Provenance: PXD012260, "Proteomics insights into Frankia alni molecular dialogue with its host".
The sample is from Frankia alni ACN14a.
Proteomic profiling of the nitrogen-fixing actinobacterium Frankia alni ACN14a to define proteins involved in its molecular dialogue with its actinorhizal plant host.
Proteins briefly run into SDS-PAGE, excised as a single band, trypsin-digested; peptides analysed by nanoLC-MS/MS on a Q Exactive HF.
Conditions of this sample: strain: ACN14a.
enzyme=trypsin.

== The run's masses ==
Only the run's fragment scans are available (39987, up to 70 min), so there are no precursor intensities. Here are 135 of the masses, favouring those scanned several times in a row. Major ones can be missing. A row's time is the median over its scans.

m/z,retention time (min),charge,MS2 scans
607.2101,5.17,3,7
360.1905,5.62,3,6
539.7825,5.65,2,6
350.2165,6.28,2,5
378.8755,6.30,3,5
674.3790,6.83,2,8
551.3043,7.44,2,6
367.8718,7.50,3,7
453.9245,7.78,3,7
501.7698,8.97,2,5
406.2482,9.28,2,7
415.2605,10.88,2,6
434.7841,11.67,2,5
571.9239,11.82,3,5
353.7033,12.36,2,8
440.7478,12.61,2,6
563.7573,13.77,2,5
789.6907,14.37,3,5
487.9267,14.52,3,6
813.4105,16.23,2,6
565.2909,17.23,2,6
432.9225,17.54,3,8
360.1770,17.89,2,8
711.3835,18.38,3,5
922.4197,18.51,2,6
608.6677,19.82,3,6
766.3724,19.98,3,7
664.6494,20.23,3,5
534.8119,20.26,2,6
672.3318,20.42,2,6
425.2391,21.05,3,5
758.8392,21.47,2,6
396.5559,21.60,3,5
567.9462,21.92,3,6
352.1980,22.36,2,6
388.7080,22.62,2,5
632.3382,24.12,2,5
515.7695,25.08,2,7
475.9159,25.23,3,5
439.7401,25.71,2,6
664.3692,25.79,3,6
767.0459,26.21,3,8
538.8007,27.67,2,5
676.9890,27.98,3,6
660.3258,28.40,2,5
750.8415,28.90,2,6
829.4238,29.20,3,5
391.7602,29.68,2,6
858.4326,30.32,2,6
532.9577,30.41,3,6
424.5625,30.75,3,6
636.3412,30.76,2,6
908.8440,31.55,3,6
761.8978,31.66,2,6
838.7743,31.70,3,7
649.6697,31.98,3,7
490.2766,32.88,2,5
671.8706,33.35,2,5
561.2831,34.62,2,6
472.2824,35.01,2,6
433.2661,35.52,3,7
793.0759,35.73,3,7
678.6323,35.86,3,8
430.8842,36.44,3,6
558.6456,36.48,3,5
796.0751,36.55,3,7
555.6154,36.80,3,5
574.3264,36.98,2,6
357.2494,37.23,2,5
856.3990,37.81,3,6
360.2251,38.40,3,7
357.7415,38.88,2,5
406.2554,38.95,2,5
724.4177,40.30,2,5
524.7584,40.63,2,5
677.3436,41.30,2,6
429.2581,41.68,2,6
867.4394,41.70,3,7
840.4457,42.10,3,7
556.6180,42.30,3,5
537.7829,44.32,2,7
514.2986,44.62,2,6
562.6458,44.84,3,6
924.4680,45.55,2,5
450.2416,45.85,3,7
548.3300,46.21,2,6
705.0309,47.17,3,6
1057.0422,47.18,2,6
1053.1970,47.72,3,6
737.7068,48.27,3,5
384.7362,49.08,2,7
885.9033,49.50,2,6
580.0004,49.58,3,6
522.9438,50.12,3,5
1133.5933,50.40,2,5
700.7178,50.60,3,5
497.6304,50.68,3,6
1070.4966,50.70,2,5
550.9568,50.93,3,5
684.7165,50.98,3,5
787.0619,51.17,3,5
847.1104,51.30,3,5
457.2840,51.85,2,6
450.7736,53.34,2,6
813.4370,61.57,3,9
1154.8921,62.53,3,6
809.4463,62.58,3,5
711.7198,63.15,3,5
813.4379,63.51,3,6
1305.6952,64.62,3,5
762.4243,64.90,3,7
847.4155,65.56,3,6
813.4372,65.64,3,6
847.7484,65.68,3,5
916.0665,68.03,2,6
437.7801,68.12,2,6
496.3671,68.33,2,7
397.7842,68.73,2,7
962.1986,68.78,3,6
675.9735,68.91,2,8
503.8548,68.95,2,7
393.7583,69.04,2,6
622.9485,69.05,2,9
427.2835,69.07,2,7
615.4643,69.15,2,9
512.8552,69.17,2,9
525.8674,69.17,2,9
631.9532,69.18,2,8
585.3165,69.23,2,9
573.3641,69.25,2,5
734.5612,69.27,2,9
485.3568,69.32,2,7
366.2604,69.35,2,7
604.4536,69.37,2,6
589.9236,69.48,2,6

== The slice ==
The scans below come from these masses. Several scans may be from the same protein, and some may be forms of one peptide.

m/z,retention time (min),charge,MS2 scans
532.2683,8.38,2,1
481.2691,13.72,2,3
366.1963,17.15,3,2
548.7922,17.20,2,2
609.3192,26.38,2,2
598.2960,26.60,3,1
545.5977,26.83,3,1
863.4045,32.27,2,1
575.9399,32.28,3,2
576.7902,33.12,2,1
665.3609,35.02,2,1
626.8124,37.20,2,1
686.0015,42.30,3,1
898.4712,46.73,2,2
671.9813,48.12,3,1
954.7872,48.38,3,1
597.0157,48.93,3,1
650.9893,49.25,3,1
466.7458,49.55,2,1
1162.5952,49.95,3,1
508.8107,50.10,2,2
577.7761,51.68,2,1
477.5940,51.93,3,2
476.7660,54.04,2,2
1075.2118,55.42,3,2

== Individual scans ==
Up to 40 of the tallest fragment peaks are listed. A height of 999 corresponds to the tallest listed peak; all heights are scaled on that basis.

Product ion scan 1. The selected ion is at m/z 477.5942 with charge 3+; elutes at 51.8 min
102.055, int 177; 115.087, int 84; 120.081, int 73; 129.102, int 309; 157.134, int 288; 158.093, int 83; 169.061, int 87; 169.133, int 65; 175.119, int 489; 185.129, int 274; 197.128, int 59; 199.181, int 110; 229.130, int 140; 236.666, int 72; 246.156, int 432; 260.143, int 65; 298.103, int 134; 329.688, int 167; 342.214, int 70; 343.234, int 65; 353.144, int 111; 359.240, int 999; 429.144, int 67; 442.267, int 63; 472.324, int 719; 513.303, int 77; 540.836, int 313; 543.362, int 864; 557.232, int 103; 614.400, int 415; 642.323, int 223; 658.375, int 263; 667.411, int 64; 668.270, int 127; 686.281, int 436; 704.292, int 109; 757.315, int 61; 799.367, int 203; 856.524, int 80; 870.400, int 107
Rank 1: EGEMKEIAALIAR - almost certain
From: Serine hydroxymethyltransferase (glyA, Q0RDA3)
Assigned peaks:
a1	102.055
int IA-CO	157.134
y1-NH3	158.093
b2-H2O	169.061
y1	175.119
int IA	185.129
y2-NH3	229.130
y4++	236.666
y2	246.156
int MK	260.143
b3-H2O	298.103
y3-NH3	342.214
y3	359.240
b4-H2O	429.144
int KEIA	442.267
y4	472.324
y5	543.362
y6	614.400
b6-H2O	686.281
b6	704.292
b7-H2O	799.367
y8	856.524
b8-H2O	870.400

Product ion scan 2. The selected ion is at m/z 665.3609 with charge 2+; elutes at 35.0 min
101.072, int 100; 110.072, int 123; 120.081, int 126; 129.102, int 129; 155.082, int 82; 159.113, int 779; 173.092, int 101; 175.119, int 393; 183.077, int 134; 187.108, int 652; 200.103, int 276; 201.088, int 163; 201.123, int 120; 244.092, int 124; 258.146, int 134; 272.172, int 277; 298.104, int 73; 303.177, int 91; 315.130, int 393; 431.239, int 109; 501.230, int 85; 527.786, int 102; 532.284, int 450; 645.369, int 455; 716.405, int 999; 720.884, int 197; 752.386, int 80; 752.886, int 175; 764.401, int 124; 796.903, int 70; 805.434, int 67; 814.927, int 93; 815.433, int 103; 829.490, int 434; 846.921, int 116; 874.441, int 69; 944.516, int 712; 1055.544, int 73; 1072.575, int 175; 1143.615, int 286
Rank 1: SVAQDIALTQQR - almost certain
From: DUF305 domain-containing protein (FRAAL6297, Q0RCA7)
Assigned peaks:
immonium Q	101.072
a2	159.113
y1	175.119
b2	187.108
int AQ	200.103
int QD	244.092
b3	258.146
y2	303.177
int AQD	315.130
y3	431.239
b5	501.230
y9-H2O++	527.786
y4	532.284
y5	645.369
y6	716.405
y7	829.490
y8	944.516
y9-NH3	1055.544
y9	1072.575
y10	1143.615

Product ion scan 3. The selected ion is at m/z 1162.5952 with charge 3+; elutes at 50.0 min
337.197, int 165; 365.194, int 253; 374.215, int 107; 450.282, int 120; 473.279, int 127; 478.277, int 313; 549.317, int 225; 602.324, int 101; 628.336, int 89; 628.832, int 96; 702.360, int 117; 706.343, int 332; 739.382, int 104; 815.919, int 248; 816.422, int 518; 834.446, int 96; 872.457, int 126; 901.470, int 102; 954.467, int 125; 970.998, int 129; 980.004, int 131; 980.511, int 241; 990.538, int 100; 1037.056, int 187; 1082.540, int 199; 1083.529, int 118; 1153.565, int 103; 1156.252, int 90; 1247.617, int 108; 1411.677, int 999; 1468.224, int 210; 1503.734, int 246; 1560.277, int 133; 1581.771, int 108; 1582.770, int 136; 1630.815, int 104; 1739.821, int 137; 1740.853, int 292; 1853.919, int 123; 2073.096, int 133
Rank 1: AVGHLAGEVGVHQ[+0.9840]FLDIGTGLPTMQNTHEVAQR with an M+2 precursor - highly likely
From: S-adenosyl methyltransferase (FRAAL5458, Q0REL7)
Assigned peaks:
a4	337.197
b4	365.194
y3	374.215
a5	450.282
y4	473.279
b5	478.277
b6	549.317
y5	602.324
b13++	628.832
b14++	702.360
y12++	706.343
y6	739.382
b16++	816.422
b9	834.446
b18++	901.470
y8	954.467
b20++	980.511
b11	990.538
b21++	1037.056
y9	1082.540
p-NH3+++	1156.252
y22++	1247.617
y12	1411.677
y27++	1468.224
y28++	1503.734
y29++	1560.277
y14	1581.771
b31-NH3++	1582.770
y16	1739.821
b21	2073.096

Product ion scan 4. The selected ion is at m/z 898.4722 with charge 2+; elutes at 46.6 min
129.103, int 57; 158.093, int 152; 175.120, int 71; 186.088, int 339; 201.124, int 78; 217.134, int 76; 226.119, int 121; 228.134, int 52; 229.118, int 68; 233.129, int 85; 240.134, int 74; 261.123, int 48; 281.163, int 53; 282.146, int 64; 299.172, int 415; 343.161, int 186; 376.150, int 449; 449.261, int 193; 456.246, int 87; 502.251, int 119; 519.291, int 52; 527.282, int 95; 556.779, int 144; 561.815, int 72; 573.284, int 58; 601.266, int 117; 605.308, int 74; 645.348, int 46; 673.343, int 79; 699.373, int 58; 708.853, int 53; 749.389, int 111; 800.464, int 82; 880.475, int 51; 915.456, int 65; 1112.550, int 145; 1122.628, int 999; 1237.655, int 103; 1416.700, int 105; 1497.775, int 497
Rank 1: NAIPYDPQPPAISSGIR - almost certain
From: Serine hydroxymethyltransferase (glyA, Q0RDA3)
Assigned peaks:
a2	158.093
y1	175.120
b2	186.088
int IS	201.124
int PQ	226.119
int PY-CO	233.129
int PY	261.123
b3-H2O	281.163
b3-NH3	282.146
b3	299.172
int PYD	376.150
y9++	449.261
int PAISS	456.246
y5	519.291
y11++	561.815
int PYDPQ	601.266
y14++	749.389
y8	800.464
y11	1122.628
y12	1237.655
y14	1497.775

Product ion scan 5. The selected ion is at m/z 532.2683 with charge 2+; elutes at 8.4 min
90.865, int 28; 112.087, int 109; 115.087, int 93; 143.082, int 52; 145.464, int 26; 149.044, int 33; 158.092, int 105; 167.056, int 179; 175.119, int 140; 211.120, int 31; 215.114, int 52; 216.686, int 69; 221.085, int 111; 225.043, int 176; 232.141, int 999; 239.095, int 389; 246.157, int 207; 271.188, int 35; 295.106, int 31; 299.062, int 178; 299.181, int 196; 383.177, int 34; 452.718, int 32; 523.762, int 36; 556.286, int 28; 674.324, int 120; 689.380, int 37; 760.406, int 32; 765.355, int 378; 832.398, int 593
Rank 1: AARPASYDGR - highly likely
From: Transport protein of outer membrane lipoproteins (ABC superfamily, atp_bind) (Partial match) (FRAAL2864, Q0RLU6)
Assigned peaks:
immonium R-NH3	112.087
a2	115.087
b2	143.082
y1-NH3	158.092
y1	175.119
y2-NH3	215.114
y2	232.141
a3	271.188
b3	299.181
y7++	383.177
y8-NH3++	452.718
p-NH3++	523.762
y7	765.355
b8	832.398

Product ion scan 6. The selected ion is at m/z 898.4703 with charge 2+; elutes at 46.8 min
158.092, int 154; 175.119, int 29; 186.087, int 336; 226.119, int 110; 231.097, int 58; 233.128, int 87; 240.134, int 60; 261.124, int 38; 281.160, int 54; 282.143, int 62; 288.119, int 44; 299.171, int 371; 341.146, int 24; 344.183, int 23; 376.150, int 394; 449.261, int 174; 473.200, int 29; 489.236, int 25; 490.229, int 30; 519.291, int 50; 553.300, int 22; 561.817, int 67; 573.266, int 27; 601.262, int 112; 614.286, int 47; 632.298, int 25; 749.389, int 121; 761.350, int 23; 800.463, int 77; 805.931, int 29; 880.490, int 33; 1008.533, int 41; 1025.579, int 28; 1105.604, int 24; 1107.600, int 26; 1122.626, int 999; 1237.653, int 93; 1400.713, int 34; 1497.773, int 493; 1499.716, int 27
Same precursor as scan 4 and at about the same time. Shared peaks include that scan's y5, y8, y9++, y11, y11++, y12, y14 and y14++.
Rank 1: NAIPYDPQPPAISSGIR - almost certain
From: Serine hydroxymethyltransferase (glyA, Q0RDA3)
Assigned peaks:
a2	158.092
y1	175.119
b2	186.087
int PQ	226.119
int PY-CO	233.128
int PY	261.124
b3-H2O	281.160
b3-NH3	282.143
b3	299.171
int DPQ	341.146
int PYD	376.150
y9++	449.261
int PYDP	473.200
int IPYD	489.236
y5	519.291
y11-NH3++	553.300
y11++	561.817
int PYDPQ	601.262
y14++	749.389
y8	800.463
y15++	805.931
y9-NH3	880.490
y10	1025.579
y11-NH3	1105.604
y11	1122.626
y12	1237.653
y13	1400.713
y14	1497.773

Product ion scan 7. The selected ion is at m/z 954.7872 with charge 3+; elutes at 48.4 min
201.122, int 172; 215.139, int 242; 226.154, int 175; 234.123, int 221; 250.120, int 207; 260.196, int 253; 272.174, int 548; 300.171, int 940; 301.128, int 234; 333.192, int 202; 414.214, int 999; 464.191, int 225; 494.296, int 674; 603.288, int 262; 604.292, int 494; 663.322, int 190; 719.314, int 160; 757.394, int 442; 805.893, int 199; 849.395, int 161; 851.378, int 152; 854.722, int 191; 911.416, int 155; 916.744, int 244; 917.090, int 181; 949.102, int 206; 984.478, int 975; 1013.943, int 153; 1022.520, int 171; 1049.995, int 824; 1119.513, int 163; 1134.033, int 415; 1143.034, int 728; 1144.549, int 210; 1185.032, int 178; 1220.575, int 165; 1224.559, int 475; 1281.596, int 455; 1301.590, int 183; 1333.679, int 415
Rank 1: IWNYWMGGKDNYPVDREAGDAYIK with an M+1 precursor - highly likely
From: S-adenosyl methyltransferase (FRAAL5458, Q0REL7)
Assigned peaks:
y2	260.196
a2	272.174
b2	300.171
int WN	301.128
b3	414.214
int WNY	464.191
y4	494.296
y14++	805.893
y8-NH3	849.395
y22+++	854.722
b15-H2O++	911.416
y18++	984.478
y9	1022.520
y19++	1049.995
b9-NH3	1119.513
y20-H2O++	1134.033
y20++	1143.034
y21++	1224.559
y22++	1281.596
b22++	1301.590
y12	1333.679

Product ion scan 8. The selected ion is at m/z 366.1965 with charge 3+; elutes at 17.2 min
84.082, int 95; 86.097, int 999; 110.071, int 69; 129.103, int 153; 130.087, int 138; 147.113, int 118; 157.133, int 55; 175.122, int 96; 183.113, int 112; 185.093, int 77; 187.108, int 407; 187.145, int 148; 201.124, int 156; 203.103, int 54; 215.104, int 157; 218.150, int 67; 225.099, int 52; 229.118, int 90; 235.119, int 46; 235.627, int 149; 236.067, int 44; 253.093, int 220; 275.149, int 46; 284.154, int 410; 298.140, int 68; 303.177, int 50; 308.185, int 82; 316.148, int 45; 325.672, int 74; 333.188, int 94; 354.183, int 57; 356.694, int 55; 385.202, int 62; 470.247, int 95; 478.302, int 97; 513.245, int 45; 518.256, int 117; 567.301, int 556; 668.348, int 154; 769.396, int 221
Rank 1: IDVTTPHSAR - almost certain
From: S-adenosyl methyltransferase (FRAAL5458, Q0REL7)
Assigned peaks:
immonium L/I	86.097
immonium H	110.071
y1	175.122
int TT-H2O	185.093
int DV-CO	187.108
a2	201.124
int TT	203.103
int DV	215.104
int HS	225.099
b2	229.118
int PH	235.119
y4++	235.627
y5-H2O++	275.149
y5++	284.154
int DVT-H2O	298.140
int DVT	316.148
y6-H2O++	325.672
y3	333.188
y7++	385.202
y4	470.247
y5	567.301
y6	668.348
y7	769.396

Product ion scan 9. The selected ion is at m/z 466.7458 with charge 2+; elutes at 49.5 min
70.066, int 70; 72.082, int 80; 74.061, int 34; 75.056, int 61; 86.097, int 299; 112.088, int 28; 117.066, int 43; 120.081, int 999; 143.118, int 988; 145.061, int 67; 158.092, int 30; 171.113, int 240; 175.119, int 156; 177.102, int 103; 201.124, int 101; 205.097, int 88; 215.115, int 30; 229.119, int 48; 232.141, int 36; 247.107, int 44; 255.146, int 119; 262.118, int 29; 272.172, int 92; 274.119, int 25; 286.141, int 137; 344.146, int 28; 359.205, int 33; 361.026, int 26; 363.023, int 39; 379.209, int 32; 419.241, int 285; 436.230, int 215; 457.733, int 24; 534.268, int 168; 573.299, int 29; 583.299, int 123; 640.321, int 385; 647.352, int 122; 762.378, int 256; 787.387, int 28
Rank 1: GIDLDFPR - almost certain
From: Transport protein of outer membrane lipoproteins (ABC superfamily, atp_bind) (Partial match) (FRAAL2864, Q0RLU6)
Assigned peaks:
immonium P	70.066
immonium L/I	86.097
immonium R-NH3	112.088
immonium F	120.081
a2	143.118
y1-NH3	158.092
b2	171.113
y1	175.119
int ID-CO	201.124
int ID	229.119
y2-NH3	255.146
y2	272.172
b3	286.141
int DLD	344.146
y3	419.241
y4	534.268
y5	647.352
y6	762.378

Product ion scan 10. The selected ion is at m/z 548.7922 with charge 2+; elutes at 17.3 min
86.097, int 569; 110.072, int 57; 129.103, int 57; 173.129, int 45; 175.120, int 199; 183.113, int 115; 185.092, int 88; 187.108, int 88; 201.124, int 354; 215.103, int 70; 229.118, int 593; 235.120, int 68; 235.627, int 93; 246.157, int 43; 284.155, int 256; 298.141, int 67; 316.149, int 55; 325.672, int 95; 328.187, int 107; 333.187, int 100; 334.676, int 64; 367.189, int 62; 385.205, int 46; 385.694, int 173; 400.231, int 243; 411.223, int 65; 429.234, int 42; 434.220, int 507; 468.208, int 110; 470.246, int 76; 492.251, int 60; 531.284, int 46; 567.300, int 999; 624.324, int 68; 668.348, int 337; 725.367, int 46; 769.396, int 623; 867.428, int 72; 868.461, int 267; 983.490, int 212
The same neutral mass as scan 8, at another charge and at about the same time. The peaks in common include scan 8's y1, y3, y4, y5, y5++, y6, y7 and y7++.
Rank 1: IDVTTPHSAR - almost certain
From: S-adenosyl methyltransferase (FRAAL5458, Q0REL7)
Assigned peaks:
immonium L/I	86.097
immonium H	110.072
y1	175.120
int DV-CO	187.108
a2	201.124
int DV	215.103
b2	229.118
int PH	235.120
y2	246.157
y5++	284.155
int DVT-H2O	298.141
int DVT	316.149
y6-H2O++	325.672
b3	328.187
y3	333.187
y6++	334.676
y7++	385.205
b4-H2O	411.223
b4	429.234
y4	470.246
y9++	492.251
y5	567.300
y6	668.348
y7	769.396
y8	868.461
y9	983.490

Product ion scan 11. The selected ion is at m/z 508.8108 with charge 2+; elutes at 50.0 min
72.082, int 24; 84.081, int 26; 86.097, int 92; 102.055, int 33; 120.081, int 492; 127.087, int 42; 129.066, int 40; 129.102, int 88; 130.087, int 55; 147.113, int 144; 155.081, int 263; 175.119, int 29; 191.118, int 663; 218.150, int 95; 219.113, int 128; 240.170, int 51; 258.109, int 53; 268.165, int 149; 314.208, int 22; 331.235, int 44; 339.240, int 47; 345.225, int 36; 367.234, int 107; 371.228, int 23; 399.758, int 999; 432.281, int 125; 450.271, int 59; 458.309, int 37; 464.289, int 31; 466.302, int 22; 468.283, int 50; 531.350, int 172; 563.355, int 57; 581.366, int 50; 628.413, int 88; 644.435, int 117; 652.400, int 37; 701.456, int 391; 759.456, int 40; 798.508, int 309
Rank 1: AFPGIVTLAK - almost certain
From: S-adenosyl methyltransferase (FRAAL5458, Q0REL7)
Assigned peaks:
immonium V	72.082
immonium K-NH3	84.081
immonium L/I	86.097
immonium F	120.081
int PG-CO	127.087
y1-H2O	129.102
y1-NH3	130.087
y1	147.113
int PG	155.081
a2	191.118
y2	218.150
b2	219.113
int PGI	268.165
y3-NH3	314.208
y3	331.235
int PGIV	367.234
int GIVT	371.228
y8++	399.758
y4	432.281
y9-H2O++	464.289
int PGIVT	468.283
y5	531.350
int PGIVTL	581.366
y6	644.435
y7	701.456
y8	798.508

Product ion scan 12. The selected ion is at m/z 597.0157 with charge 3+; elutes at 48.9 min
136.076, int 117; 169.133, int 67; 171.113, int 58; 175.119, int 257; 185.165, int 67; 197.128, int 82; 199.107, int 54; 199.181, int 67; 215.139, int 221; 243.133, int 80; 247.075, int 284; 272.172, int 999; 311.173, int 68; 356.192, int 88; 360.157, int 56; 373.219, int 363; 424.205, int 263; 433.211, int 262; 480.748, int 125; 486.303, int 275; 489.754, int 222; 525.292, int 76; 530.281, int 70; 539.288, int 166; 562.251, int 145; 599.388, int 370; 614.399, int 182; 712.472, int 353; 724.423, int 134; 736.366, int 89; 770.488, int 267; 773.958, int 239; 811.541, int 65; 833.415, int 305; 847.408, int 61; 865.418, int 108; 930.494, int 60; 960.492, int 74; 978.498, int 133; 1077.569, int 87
Rank 1: EIVHRDDLVLLLPTR - almost certain
From: Glutamate 5-kinase (proB, Q0RPF5)
Assigned peaks:
int PT-CO	171.113
y1	175.119
int PT	199.107
a2	215.139
b2	243.133
y3-NH3	356.192
y3	373.219
b7-H2O++	424.205
b7++	433.211
b8-H2O++	480.748
y4	486.303
b8++	489.754
b9-H2O++	530.281
b9++	539.288
y5	599.388
y6	712.472
y12++	724.423
y13++	773.958
y7	811.541
b7-H2O	847.408
b7	865.418
b8-H2O	960.492
b8	978.498
b9	1077.569

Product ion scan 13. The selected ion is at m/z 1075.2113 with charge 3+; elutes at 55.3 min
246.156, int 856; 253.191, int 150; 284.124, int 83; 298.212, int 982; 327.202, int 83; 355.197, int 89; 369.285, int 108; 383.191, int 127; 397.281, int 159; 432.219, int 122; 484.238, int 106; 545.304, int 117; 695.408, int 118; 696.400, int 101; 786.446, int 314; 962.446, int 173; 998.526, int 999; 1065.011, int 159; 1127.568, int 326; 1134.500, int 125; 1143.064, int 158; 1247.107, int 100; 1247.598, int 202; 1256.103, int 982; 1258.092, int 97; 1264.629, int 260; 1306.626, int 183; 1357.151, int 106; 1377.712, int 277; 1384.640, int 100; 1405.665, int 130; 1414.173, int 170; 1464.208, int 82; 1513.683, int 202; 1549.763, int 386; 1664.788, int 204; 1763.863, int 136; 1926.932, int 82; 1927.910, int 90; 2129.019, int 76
Rank 1: ALLVNTTPEGVTTYVDGDLHEPDQIIADAR - almost certain
From: S-adenosyl methyltransferase (FRAAL5458, Q0REL7)
Assigned peaks:
y2	246.156
int PEG	284.124
b3	298.212
int LVN	327.202
a4	369.285
int PEGV	383.191
b4	397.281
y4	432.219
int PEGVT	484.238
y5	545.304
b7-H2O	695.408
b7-NH3	696.400
y7	786.446
y9	998.526
y19++	1065.011
y10	1127.568
y21++	1143.064
y23-H2O++	1247.107
y11-NH3	1247.598
y23++	1256.103
y11	1264.629
y24++	1306.626
y25++	1357.151
y12	1377.712
y26-NH3++	1405.665
y26++	1414.173
y14	1549.763
y15	1664.788
y16	1763.863
y17	1926.932
y19	2129.019

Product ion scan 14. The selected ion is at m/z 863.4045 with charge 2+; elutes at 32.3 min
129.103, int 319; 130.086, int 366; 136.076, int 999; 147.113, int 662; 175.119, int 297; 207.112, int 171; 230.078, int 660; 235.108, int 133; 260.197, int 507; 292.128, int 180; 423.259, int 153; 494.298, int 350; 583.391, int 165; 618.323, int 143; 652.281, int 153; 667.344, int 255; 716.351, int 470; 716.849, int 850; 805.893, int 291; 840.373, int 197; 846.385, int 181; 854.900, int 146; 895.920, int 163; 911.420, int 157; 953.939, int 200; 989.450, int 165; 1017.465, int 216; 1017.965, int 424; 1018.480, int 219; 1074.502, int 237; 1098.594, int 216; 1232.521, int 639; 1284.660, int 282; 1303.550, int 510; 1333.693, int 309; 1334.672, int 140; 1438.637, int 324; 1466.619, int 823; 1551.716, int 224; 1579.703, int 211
Rank 1: DNYPVDREAGDAYIK - almost certain
From: S-adenosyl methyltransferase (FRAAL5458, Q0REL7)
Assigned peaks:
y1-H2O	129.103
y1-NH3	130.086
immonium Y	136.076
y1	147.113
int AY-CO	207.112
b2	230.078
int AY	235.108
y2	260.197
y3	423.259
y4	494.298
b12++	652.281
y12++	667.344
y14++	805.893
p-NH3++	854.900
b11	1232.521
b12	1303.550
b13	1466.619
a14	1551.716
b14	1579.703

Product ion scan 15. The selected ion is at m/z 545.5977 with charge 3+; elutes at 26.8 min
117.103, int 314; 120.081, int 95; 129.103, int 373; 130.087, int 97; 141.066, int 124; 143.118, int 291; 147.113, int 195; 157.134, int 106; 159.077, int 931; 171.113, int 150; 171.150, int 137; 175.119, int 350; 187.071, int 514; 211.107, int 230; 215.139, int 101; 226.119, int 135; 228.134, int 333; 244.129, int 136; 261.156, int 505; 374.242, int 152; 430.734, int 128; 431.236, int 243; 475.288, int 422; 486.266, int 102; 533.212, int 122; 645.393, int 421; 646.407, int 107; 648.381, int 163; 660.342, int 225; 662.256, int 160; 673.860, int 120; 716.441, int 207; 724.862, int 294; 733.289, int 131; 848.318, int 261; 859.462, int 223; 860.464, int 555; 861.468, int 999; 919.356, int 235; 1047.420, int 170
Rank 1: DAETRC[+57.0215]DAAGITLNK - almost certain
From: Serine hydroxymethyltransferase (glyA, Q0RDA3)
Assigned peaks:
y1-H2O	129.103
y1-NH3	130.087
int GI-CO	143.118
y1	147.113
a2	159.077
int GI	171.113
b2	187.071
int IT	215.139
int LN	228.134
y2-NH3	244.129
y2	261.156
y3	374.242
y4	475.288
int TRC[+57.0215]D	533.212
y6	645.393
y12++	660.342
y13++	724.862
b6	733.289
b7	848.318
b8	919.356
b10	1047.420

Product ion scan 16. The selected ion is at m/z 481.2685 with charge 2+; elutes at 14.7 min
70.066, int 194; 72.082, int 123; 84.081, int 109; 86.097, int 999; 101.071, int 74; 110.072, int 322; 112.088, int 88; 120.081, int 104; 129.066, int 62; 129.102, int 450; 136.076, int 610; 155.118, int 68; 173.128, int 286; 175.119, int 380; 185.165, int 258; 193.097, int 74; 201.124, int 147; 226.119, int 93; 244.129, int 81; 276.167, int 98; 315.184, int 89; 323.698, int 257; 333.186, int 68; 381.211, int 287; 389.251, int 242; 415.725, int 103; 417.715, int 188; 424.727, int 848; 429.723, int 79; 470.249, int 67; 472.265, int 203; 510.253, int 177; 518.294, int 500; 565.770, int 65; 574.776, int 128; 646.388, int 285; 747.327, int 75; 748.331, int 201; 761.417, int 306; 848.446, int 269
Rank 1: LSDKELTR - almost certain
From: Transport protein of outer membrane lipoproteins (ABC superfamily, atp_bind) (Partial match) (FRAAL2864, Q0RLU6)
Assigned peaks:
immonium K-NH3	84.081
immonium L/I	86.097
immonium R-NH3	112.088
a2	173.128
y1	175.119
b2	201.124
int DK	244.129
y2	276.167
y5-NH3++	315.184
y5++	323.698
y6++	381.211
y3	389.251
y7-H2O++	415.725
y7++	424.727
p-H2O++	472.265
y4	518.294
y5	646.388
y6	761.417
y7	848.446

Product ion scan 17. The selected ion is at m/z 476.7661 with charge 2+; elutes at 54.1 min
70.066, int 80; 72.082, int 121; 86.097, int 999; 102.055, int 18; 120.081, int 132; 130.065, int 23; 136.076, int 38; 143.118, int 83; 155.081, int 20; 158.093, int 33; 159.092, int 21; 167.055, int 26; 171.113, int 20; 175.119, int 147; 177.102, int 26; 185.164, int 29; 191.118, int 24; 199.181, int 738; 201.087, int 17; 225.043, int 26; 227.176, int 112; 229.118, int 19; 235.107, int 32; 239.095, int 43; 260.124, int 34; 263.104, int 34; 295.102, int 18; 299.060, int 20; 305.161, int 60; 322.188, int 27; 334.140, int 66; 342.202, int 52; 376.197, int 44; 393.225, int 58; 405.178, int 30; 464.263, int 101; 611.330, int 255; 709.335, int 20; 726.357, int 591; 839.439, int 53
Rank 1: LIDFAAFR - almost certain
From: Serine hydroxymethyltransferase (glyA, Q0RDA3)
Assigned peaks:
immonium L/I	86.097
immonium F	120.081
y1-NH3	158.093
y1	175.119
a2	199.181
b2	227.176
int ID	229.118
int DF-CO	235.107
int DF	263.104
y2-NH3	305.161
y2	322.188
int DFA	334.140
b3	342.202
y3-NH3	376.197
y3	393.225
int DFAA	405.178
y4	464.263
y5	611.330
y6-NH3	709.335
y6	726.357
y7	839.439

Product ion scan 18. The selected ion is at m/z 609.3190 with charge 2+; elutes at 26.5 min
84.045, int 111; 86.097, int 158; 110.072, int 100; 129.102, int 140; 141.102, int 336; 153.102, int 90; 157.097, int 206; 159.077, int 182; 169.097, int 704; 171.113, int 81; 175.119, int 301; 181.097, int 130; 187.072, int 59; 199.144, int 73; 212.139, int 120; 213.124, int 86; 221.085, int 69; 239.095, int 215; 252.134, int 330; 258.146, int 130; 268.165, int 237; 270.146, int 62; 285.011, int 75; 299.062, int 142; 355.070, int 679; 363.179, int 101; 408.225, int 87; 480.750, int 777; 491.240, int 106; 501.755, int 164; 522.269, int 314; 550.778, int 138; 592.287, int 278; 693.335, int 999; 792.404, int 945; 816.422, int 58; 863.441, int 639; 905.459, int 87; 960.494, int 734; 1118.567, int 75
Rank 1: VGTPAVTTQGMR - almost certain
From: Serine hydroxymethyltransferase (glyA, Q0RDA3)
Assigned peaks:
immonium Q-NH3	84.045
a2	129.102
int PA-CO	141.102
b2	157.097
int GT	159.077
int PA	169.097
int AV	171.113
y1	175.119
int TPA-H2O	252.134
b3	258.146
int PAV	268.165
int TPA	270.146
y3	363.179
b5-H2O	408.225
y9++	480.750
y4	491.240
y10-H2O++	522.269
y11-H2O++	550.778
y5	592.287
y6	693.335
y7	792.404
y8	863.441
y9	960.494
y11	1118.567

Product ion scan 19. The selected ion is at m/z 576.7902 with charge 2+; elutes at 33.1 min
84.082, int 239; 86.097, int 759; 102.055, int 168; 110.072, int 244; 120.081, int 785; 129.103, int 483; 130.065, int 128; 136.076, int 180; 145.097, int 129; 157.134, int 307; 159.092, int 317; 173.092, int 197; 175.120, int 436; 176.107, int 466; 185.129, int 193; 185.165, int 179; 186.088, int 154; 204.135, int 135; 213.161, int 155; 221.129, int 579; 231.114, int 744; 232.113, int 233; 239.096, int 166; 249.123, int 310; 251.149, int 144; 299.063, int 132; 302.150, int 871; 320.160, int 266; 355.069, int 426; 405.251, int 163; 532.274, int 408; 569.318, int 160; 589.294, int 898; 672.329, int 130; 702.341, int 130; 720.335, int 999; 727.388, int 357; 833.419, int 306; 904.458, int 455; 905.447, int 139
Rank 1: FTAIMGPSGSGK - almost certain
From: Transport protein of outer membrane lipoproteins (ABC superfamily, atp_bind) (Partial match) (FRAAL2864, Q0RLU6)
Assigned peaks:
immonium K-NH3	84.082
immonium L/I	86.097
immonium F	120.081
y1-H2O	129.103
int TA-CO	145.097
int AI-CO	157.134
int TA	173.092
int AI	185.129
y2	204.135
a2	221.129
b2-H2O	231.114
b2	249.123
b3-H2O	302.150
b3	320.160
y6	532.274
y7	589.294
y8	720.335
y9	833.419
y10	904.458

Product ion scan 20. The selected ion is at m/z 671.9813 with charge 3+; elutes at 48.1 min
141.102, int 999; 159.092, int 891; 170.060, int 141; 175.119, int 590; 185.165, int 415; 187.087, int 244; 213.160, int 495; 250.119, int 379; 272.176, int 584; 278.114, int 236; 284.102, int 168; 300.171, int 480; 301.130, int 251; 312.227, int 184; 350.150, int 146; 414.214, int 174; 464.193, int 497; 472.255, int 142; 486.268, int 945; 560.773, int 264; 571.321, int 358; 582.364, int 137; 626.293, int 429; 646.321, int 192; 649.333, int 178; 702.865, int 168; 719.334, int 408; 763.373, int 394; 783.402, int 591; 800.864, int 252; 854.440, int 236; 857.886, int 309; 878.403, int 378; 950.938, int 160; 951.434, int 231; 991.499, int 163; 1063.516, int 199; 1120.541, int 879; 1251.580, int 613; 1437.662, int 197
Rank 1: IWNYWMGGKDNYPVDR - almost certain
From: S-adenosyl methyltransferase (FRAAL5458, Q0REL7)
Assigned peaks:
immonium W	159.092
y1	175.119
int NY-CO	250.119
a2	272.176
int NY	278.114
b2	300.171
int WN	301.130
int YW	350.150
b3	414.214
int WNY	464.193
y4	486.268
y10++	560.773
b10++	626.293
y5	649.333
y12++	719.334
y6	763.373
y13++	800.864
y14++	857.886
y7	878.403
y15++	950.938
b7	951.434
y9	1063.516
y10	1120.541
b10	1251.580
y12	1437.662

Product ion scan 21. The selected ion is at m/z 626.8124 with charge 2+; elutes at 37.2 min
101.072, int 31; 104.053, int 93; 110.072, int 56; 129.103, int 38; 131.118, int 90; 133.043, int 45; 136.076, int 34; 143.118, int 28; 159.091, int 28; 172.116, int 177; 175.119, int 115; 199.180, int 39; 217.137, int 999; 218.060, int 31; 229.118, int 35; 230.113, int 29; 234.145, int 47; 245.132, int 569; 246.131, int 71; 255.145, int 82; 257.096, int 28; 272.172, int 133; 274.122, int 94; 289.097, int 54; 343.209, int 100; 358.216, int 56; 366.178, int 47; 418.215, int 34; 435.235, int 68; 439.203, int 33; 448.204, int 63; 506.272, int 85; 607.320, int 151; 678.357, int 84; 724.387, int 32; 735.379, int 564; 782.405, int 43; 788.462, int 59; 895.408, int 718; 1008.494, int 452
Rank 1: MIIC[+57.0215]GATAYPR - almost certain
From: Serine hydroxymethyltransferase (glyA, Q0RDA3)
Assigned peaks:
immonium M	104.053
immonium C(cam)	133.043
immonium Y	136.076
y1	175.119
a2	217.137
int C[+57.0215]G	218.060
int GAT	230.113
b2	245.132
y2-NH3	255.145
y2	272.172
int IC[+57.0215]	274.122
int C[+57.0215]GA	289.097
b3	358.216
y3	435.235
y8-H2O++	439.203
y8++	448.204
y4	506.272
y5	607.320
y6	678.357
y7	735.379
y8	895.408
y9	1008.494

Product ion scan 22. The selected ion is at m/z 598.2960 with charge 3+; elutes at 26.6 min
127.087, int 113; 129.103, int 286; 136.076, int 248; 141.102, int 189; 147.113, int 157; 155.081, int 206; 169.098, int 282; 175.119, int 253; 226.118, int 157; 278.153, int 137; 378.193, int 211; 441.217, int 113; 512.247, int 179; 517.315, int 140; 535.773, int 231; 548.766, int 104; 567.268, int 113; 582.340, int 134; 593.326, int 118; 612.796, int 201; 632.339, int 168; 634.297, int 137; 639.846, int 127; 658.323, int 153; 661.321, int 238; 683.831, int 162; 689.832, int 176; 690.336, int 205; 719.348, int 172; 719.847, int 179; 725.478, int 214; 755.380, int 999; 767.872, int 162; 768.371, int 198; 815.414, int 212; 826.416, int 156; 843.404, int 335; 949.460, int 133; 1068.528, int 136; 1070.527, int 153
Rank 1: VGTPAVTTQGMREGEMK with an M+1 precursor - highly likely
From: Serine hydroxymethyltransferase (glyA, Q0RDA3)
Assigned peaks:
a2	129.103
y1	147.113
y2	278.153
y11++	634.297
y12++	683.831
y13++	719.348
y13++ iso1	719.847
y14++	767.872
y14++ iso1	768.371

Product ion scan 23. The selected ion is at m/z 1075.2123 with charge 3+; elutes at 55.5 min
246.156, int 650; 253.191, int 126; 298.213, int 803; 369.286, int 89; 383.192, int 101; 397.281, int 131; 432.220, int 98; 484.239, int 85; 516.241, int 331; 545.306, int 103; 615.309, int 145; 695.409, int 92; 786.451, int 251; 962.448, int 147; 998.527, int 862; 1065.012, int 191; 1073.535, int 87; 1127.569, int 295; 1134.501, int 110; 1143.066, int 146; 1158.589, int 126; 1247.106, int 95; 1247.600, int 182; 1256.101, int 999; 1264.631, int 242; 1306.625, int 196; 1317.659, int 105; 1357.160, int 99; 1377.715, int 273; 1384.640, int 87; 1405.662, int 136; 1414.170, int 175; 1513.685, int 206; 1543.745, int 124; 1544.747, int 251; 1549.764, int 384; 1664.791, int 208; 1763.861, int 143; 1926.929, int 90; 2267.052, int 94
Same precursor as scan 13 and at about the same time. Recurring here: scan 13's y16, y17, y19++, y21++, y23++, y24++, y25++ and y26++.
Rank 1: ALLVNTTPEGVTTYVDGDLHEPDQIIADAR - almost certain
From: S-adenosyl methyltransferase (FRAAL5458, Q0REL7)
Assigned peaks:
y2	246.156
b3	298.213
a4	369.286
int PEGV	383.192
b4	397.281
y4	432.220
int PEGVT	484.239
y5	545.306
b7-H2O	695.409
y7	786.451
y9	998.527
y19++	1065.012
y10	1127.569
y21++	1143.066
y23-H2O++	1247.106
y11-NH3	1247.600
y23++	1256.101
y11	1264.631
y24++	1306.625
y25++	1357.160
y12	1377.715
y26-NH3++	1405.662
y26++	1414.170
y14	1549.764
y15	1664.791
y16	1763.861
y17	1926.929

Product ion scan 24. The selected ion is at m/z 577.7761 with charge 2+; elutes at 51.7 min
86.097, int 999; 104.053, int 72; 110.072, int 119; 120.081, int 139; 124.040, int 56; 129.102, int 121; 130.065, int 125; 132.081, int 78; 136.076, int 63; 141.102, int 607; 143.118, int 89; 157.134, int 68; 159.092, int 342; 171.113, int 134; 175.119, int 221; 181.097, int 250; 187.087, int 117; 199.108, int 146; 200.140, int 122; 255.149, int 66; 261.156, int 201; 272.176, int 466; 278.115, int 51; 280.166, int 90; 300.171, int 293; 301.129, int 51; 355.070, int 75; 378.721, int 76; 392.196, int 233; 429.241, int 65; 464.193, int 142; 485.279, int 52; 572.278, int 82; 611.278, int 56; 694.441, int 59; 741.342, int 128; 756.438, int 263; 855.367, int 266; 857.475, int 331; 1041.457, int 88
Rank 1: IWNYWMGGK - almost certain
From: S-adenosyl methyltransferase (FRAAL5458, Q0REL7)
Assigned peaks:
immonium L/I	86.097
immonium M	104.053
y1-H2O	129.102
immonium Y	136.076
immonium W	159.092
y3	261.156
a2	272.176
int NY	278.115
b2	300.171
int WN	301.129
y4	392.196
int WNY	464.193
y6	741.342
y8	1041.457

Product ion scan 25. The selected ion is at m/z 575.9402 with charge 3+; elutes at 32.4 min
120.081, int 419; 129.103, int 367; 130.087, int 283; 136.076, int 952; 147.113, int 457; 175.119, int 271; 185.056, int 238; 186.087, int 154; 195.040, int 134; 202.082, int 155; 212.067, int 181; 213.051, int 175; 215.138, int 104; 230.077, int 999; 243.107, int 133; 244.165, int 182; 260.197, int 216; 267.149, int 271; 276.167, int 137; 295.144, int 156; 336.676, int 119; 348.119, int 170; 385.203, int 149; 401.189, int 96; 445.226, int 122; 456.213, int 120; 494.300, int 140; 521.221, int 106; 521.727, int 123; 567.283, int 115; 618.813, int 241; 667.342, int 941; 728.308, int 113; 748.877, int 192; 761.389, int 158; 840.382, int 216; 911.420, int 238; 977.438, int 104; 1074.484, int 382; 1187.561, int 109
The same neutral mass as scan 14, in a different charge state and at about the same time. Recurring here: that scan's b2, y1, y2, y4 and y12++.
Rank 1: DNYPVDREAGDAYIK - highly likely
From: S-adenosyl methyltransferase (FRAAL5458, Q0REL7)
Assigned peaks:
y1-H2O	129.103
y1-NH3	130.087
immonium Y	136.076
y1	147.113
a2	202.082
b2-H2O	212.067
b2-NH3	213.051
b2	230.077
y2	260.197
y4	494.300
y11++	618.813
y12++	667.342
y13++	748.877

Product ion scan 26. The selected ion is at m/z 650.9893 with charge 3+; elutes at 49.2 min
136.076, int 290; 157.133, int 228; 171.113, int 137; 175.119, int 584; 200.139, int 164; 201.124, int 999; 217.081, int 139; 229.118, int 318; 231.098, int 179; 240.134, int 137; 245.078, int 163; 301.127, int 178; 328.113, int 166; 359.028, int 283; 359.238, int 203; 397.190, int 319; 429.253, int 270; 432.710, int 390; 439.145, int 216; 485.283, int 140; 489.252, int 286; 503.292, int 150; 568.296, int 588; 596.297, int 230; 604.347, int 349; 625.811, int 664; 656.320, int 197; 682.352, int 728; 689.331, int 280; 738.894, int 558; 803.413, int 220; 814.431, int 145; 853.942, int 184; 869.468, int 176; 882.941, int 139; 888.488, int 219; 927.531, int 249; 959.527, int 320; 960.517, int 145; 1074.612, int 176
Rank 1: EDTELIDYDQVRDLAR - highly likely
From: Serine hydroxymethyltransferase (glyA, Q0RDA3)
Assigned peaks:
immonium Y	136.076
y1	175.119
int ID-CO	201.124
a2	217.081
int ID	229.118
int TE	231.098
b2	245.078
b3-H2O	328.113
y3	359.238
y7++	429.253
y9++	568.296
y10++	625.811
y11++	682.352
y12++	738.894
y13++	803.413
y14++	853.942

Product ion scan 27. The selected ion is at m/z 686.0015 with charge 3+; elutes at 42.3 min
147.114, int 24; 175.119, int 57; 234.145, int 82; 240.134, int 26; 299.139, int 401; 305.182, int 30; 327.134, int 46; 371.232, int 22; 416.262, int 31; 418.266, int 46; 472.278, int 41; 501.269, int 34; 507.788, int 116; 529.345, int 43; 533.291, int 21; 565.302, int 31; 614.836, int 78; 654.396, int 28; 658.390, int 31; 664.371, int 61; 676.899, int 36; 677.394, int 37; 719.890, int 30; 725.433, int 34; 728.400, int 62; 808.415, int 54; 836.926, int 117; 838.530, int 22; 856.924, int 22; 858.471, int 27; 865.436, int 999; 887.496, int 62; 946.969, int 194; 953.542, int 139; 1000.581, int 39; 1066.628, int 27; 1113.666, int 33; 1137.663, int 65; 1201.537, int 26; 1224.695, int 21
Rank 1: YYGGC[+57.0215]QVVDRAEEIGIAR - almost certain
From: Serine hydroxymethyltransferase (glyA, Q0RDA3)
Assigned peaks:
y1	175.119
a2	299.139
b2	327.134
y4	416.262
y9++	507.788
y5	529.345
y10++	565.302
y11++	614.836
y6	658.390
y12++	664.371
y13-NH3++	719.890
y13++	728.400
y14++	808.415
y15++	836.926
y16-NH3++	856.924
y8	858.471
y16++	865.436
y17++	946.969
Likely co-fragmented peptide: REVGVIAIDLASK [z=2] - y1 147.114, y2 234.145, y3 305.182, y4 418.266, y5 533.291, b6 654.396, b7 725.433, b9 953.542, b10 1066.628, b11 1137.663, b12 1224.695

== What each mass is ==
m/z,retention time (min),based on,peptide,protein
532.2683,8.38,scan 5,AARPASYDGR,"Transport protein of outer membrane lipoproteins (ABC superfamily, atp_bind) (Partial match) (Q0RLU6)"
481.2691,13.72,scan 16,LSDKELTR,"Transport protein of outer membrane lipoproteins (ABC superfamily, atp_bind) (Partial match) (Q0RLU6)"
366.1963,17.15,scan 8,IDVTTPHSAR,S-adenosyl methyltransferase (Q0REL7)
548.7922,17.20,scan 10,IDVTTPHSAR,S-adenosyl methyltransferase (Q0REL7)
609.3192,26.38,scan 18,VGTPAVTTQGMR,glyA
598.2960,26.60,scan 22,VGTPAVTTQGMREGEMK with an M+1 precursor,glyA
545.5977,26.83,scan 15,DAETRC[+57.0215]DAAGITLNK,glyA
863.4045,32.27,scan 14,DNYPVDREAGDAYIK,S-adenosyl methyltransferase (Q0REL7)
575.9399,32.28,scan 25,DNYPVDREAGDAYIK,S-adenosyl methyltransferase (Q0REL7)
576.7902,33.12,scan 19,FTAIMGPSGSGK,"Transport protein of outer membrane lipoproteins (ABC superfamily, atp_bind) (Partial match) (Q0RLU6)"
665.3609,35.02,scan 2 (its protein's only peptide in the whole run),SVAQDIALTQQR,DUF305 domain-containing protein (Q0RCA7) (rests on one peptide)
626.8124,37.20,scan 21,MIIC[+57.0215]GATAYPR,glyA
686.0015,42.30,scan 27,YYGGC[+57.0215]QVVDRAEEIGIAR,glyA
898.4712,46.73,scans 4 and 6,NAIPYDPQPPAISSGIR,glyA
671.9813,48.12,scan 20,IWNYWMGGKDNYPVDR,S-adenosyl methyltransferase (Q0REL7)
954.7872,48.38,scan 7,IWNYWMGGKDNYPVDREAGDAYIK with an M+1 precursor,S-adenosyl methyltransferase (Q0REL7)
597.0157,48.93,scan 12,EIVHRDDLVLLLPTR,proB
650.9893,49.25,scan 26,EDTELIDYDQVRDLAR,glyA
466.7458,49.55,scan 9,GIDLDFPR,"Transport protein of outer membrane lipoproteins (ABC superfamily, atp_bind) (Partial match) (Q0RLU6)"
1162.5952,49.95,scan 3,AVGHLAGEVGVHQ[+0.9840]FLDIGTGLPTMQNTHEVAQR with an M+2 precursor,S-adenosyl methyltransferase (Q0REL7)
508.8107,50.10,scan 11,AFPGIVTLAK,S-adenosyl methyltransferase (Q0REL7)
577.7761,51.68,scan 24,IWNYWMGGK,S-adenosyl methyltransferase (Q0REL7)
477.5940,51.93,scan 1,EGEMKEIAALIAR,glyA
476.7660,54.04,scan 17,LIDFAAFR,glyA
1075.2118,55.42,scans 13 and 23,ALLVNTTPEGVTTYVDGDLHEPDQIIADAR,S-adenosyl methyltransferase (Q0REL7)

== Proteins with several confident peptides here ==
- Scans 1, 4, 6, 15, 17, 18, 21, 22, 26 and 27: 9 peptides of Serine hydroxymethyltransferase (glyA, Q0RDA3). These scans cover residues 69-86, 154-169, 175-193 and 335-391 of its 418 residues.
- Scans 3, 7, 8, 10, 11, 13, 14, 20, 23, 24 and 25: 8 peptides of S-adenosyl methyltransferase (FRAAL5458, Q0REL7). These scans cover residues 6-49, 58-90 and 112-141 of its 259 residues.
- Scans 5, 9, 16 and 19: 4 peptides of Transport protein of outer membrane lipoproteins (ABC superfamily, atp_bind) (Partial match) (FRAAL2864, Q0RLU6). These scans cover residues 36-43, 46-57, 85-92 and 345-354 of its 464 residues.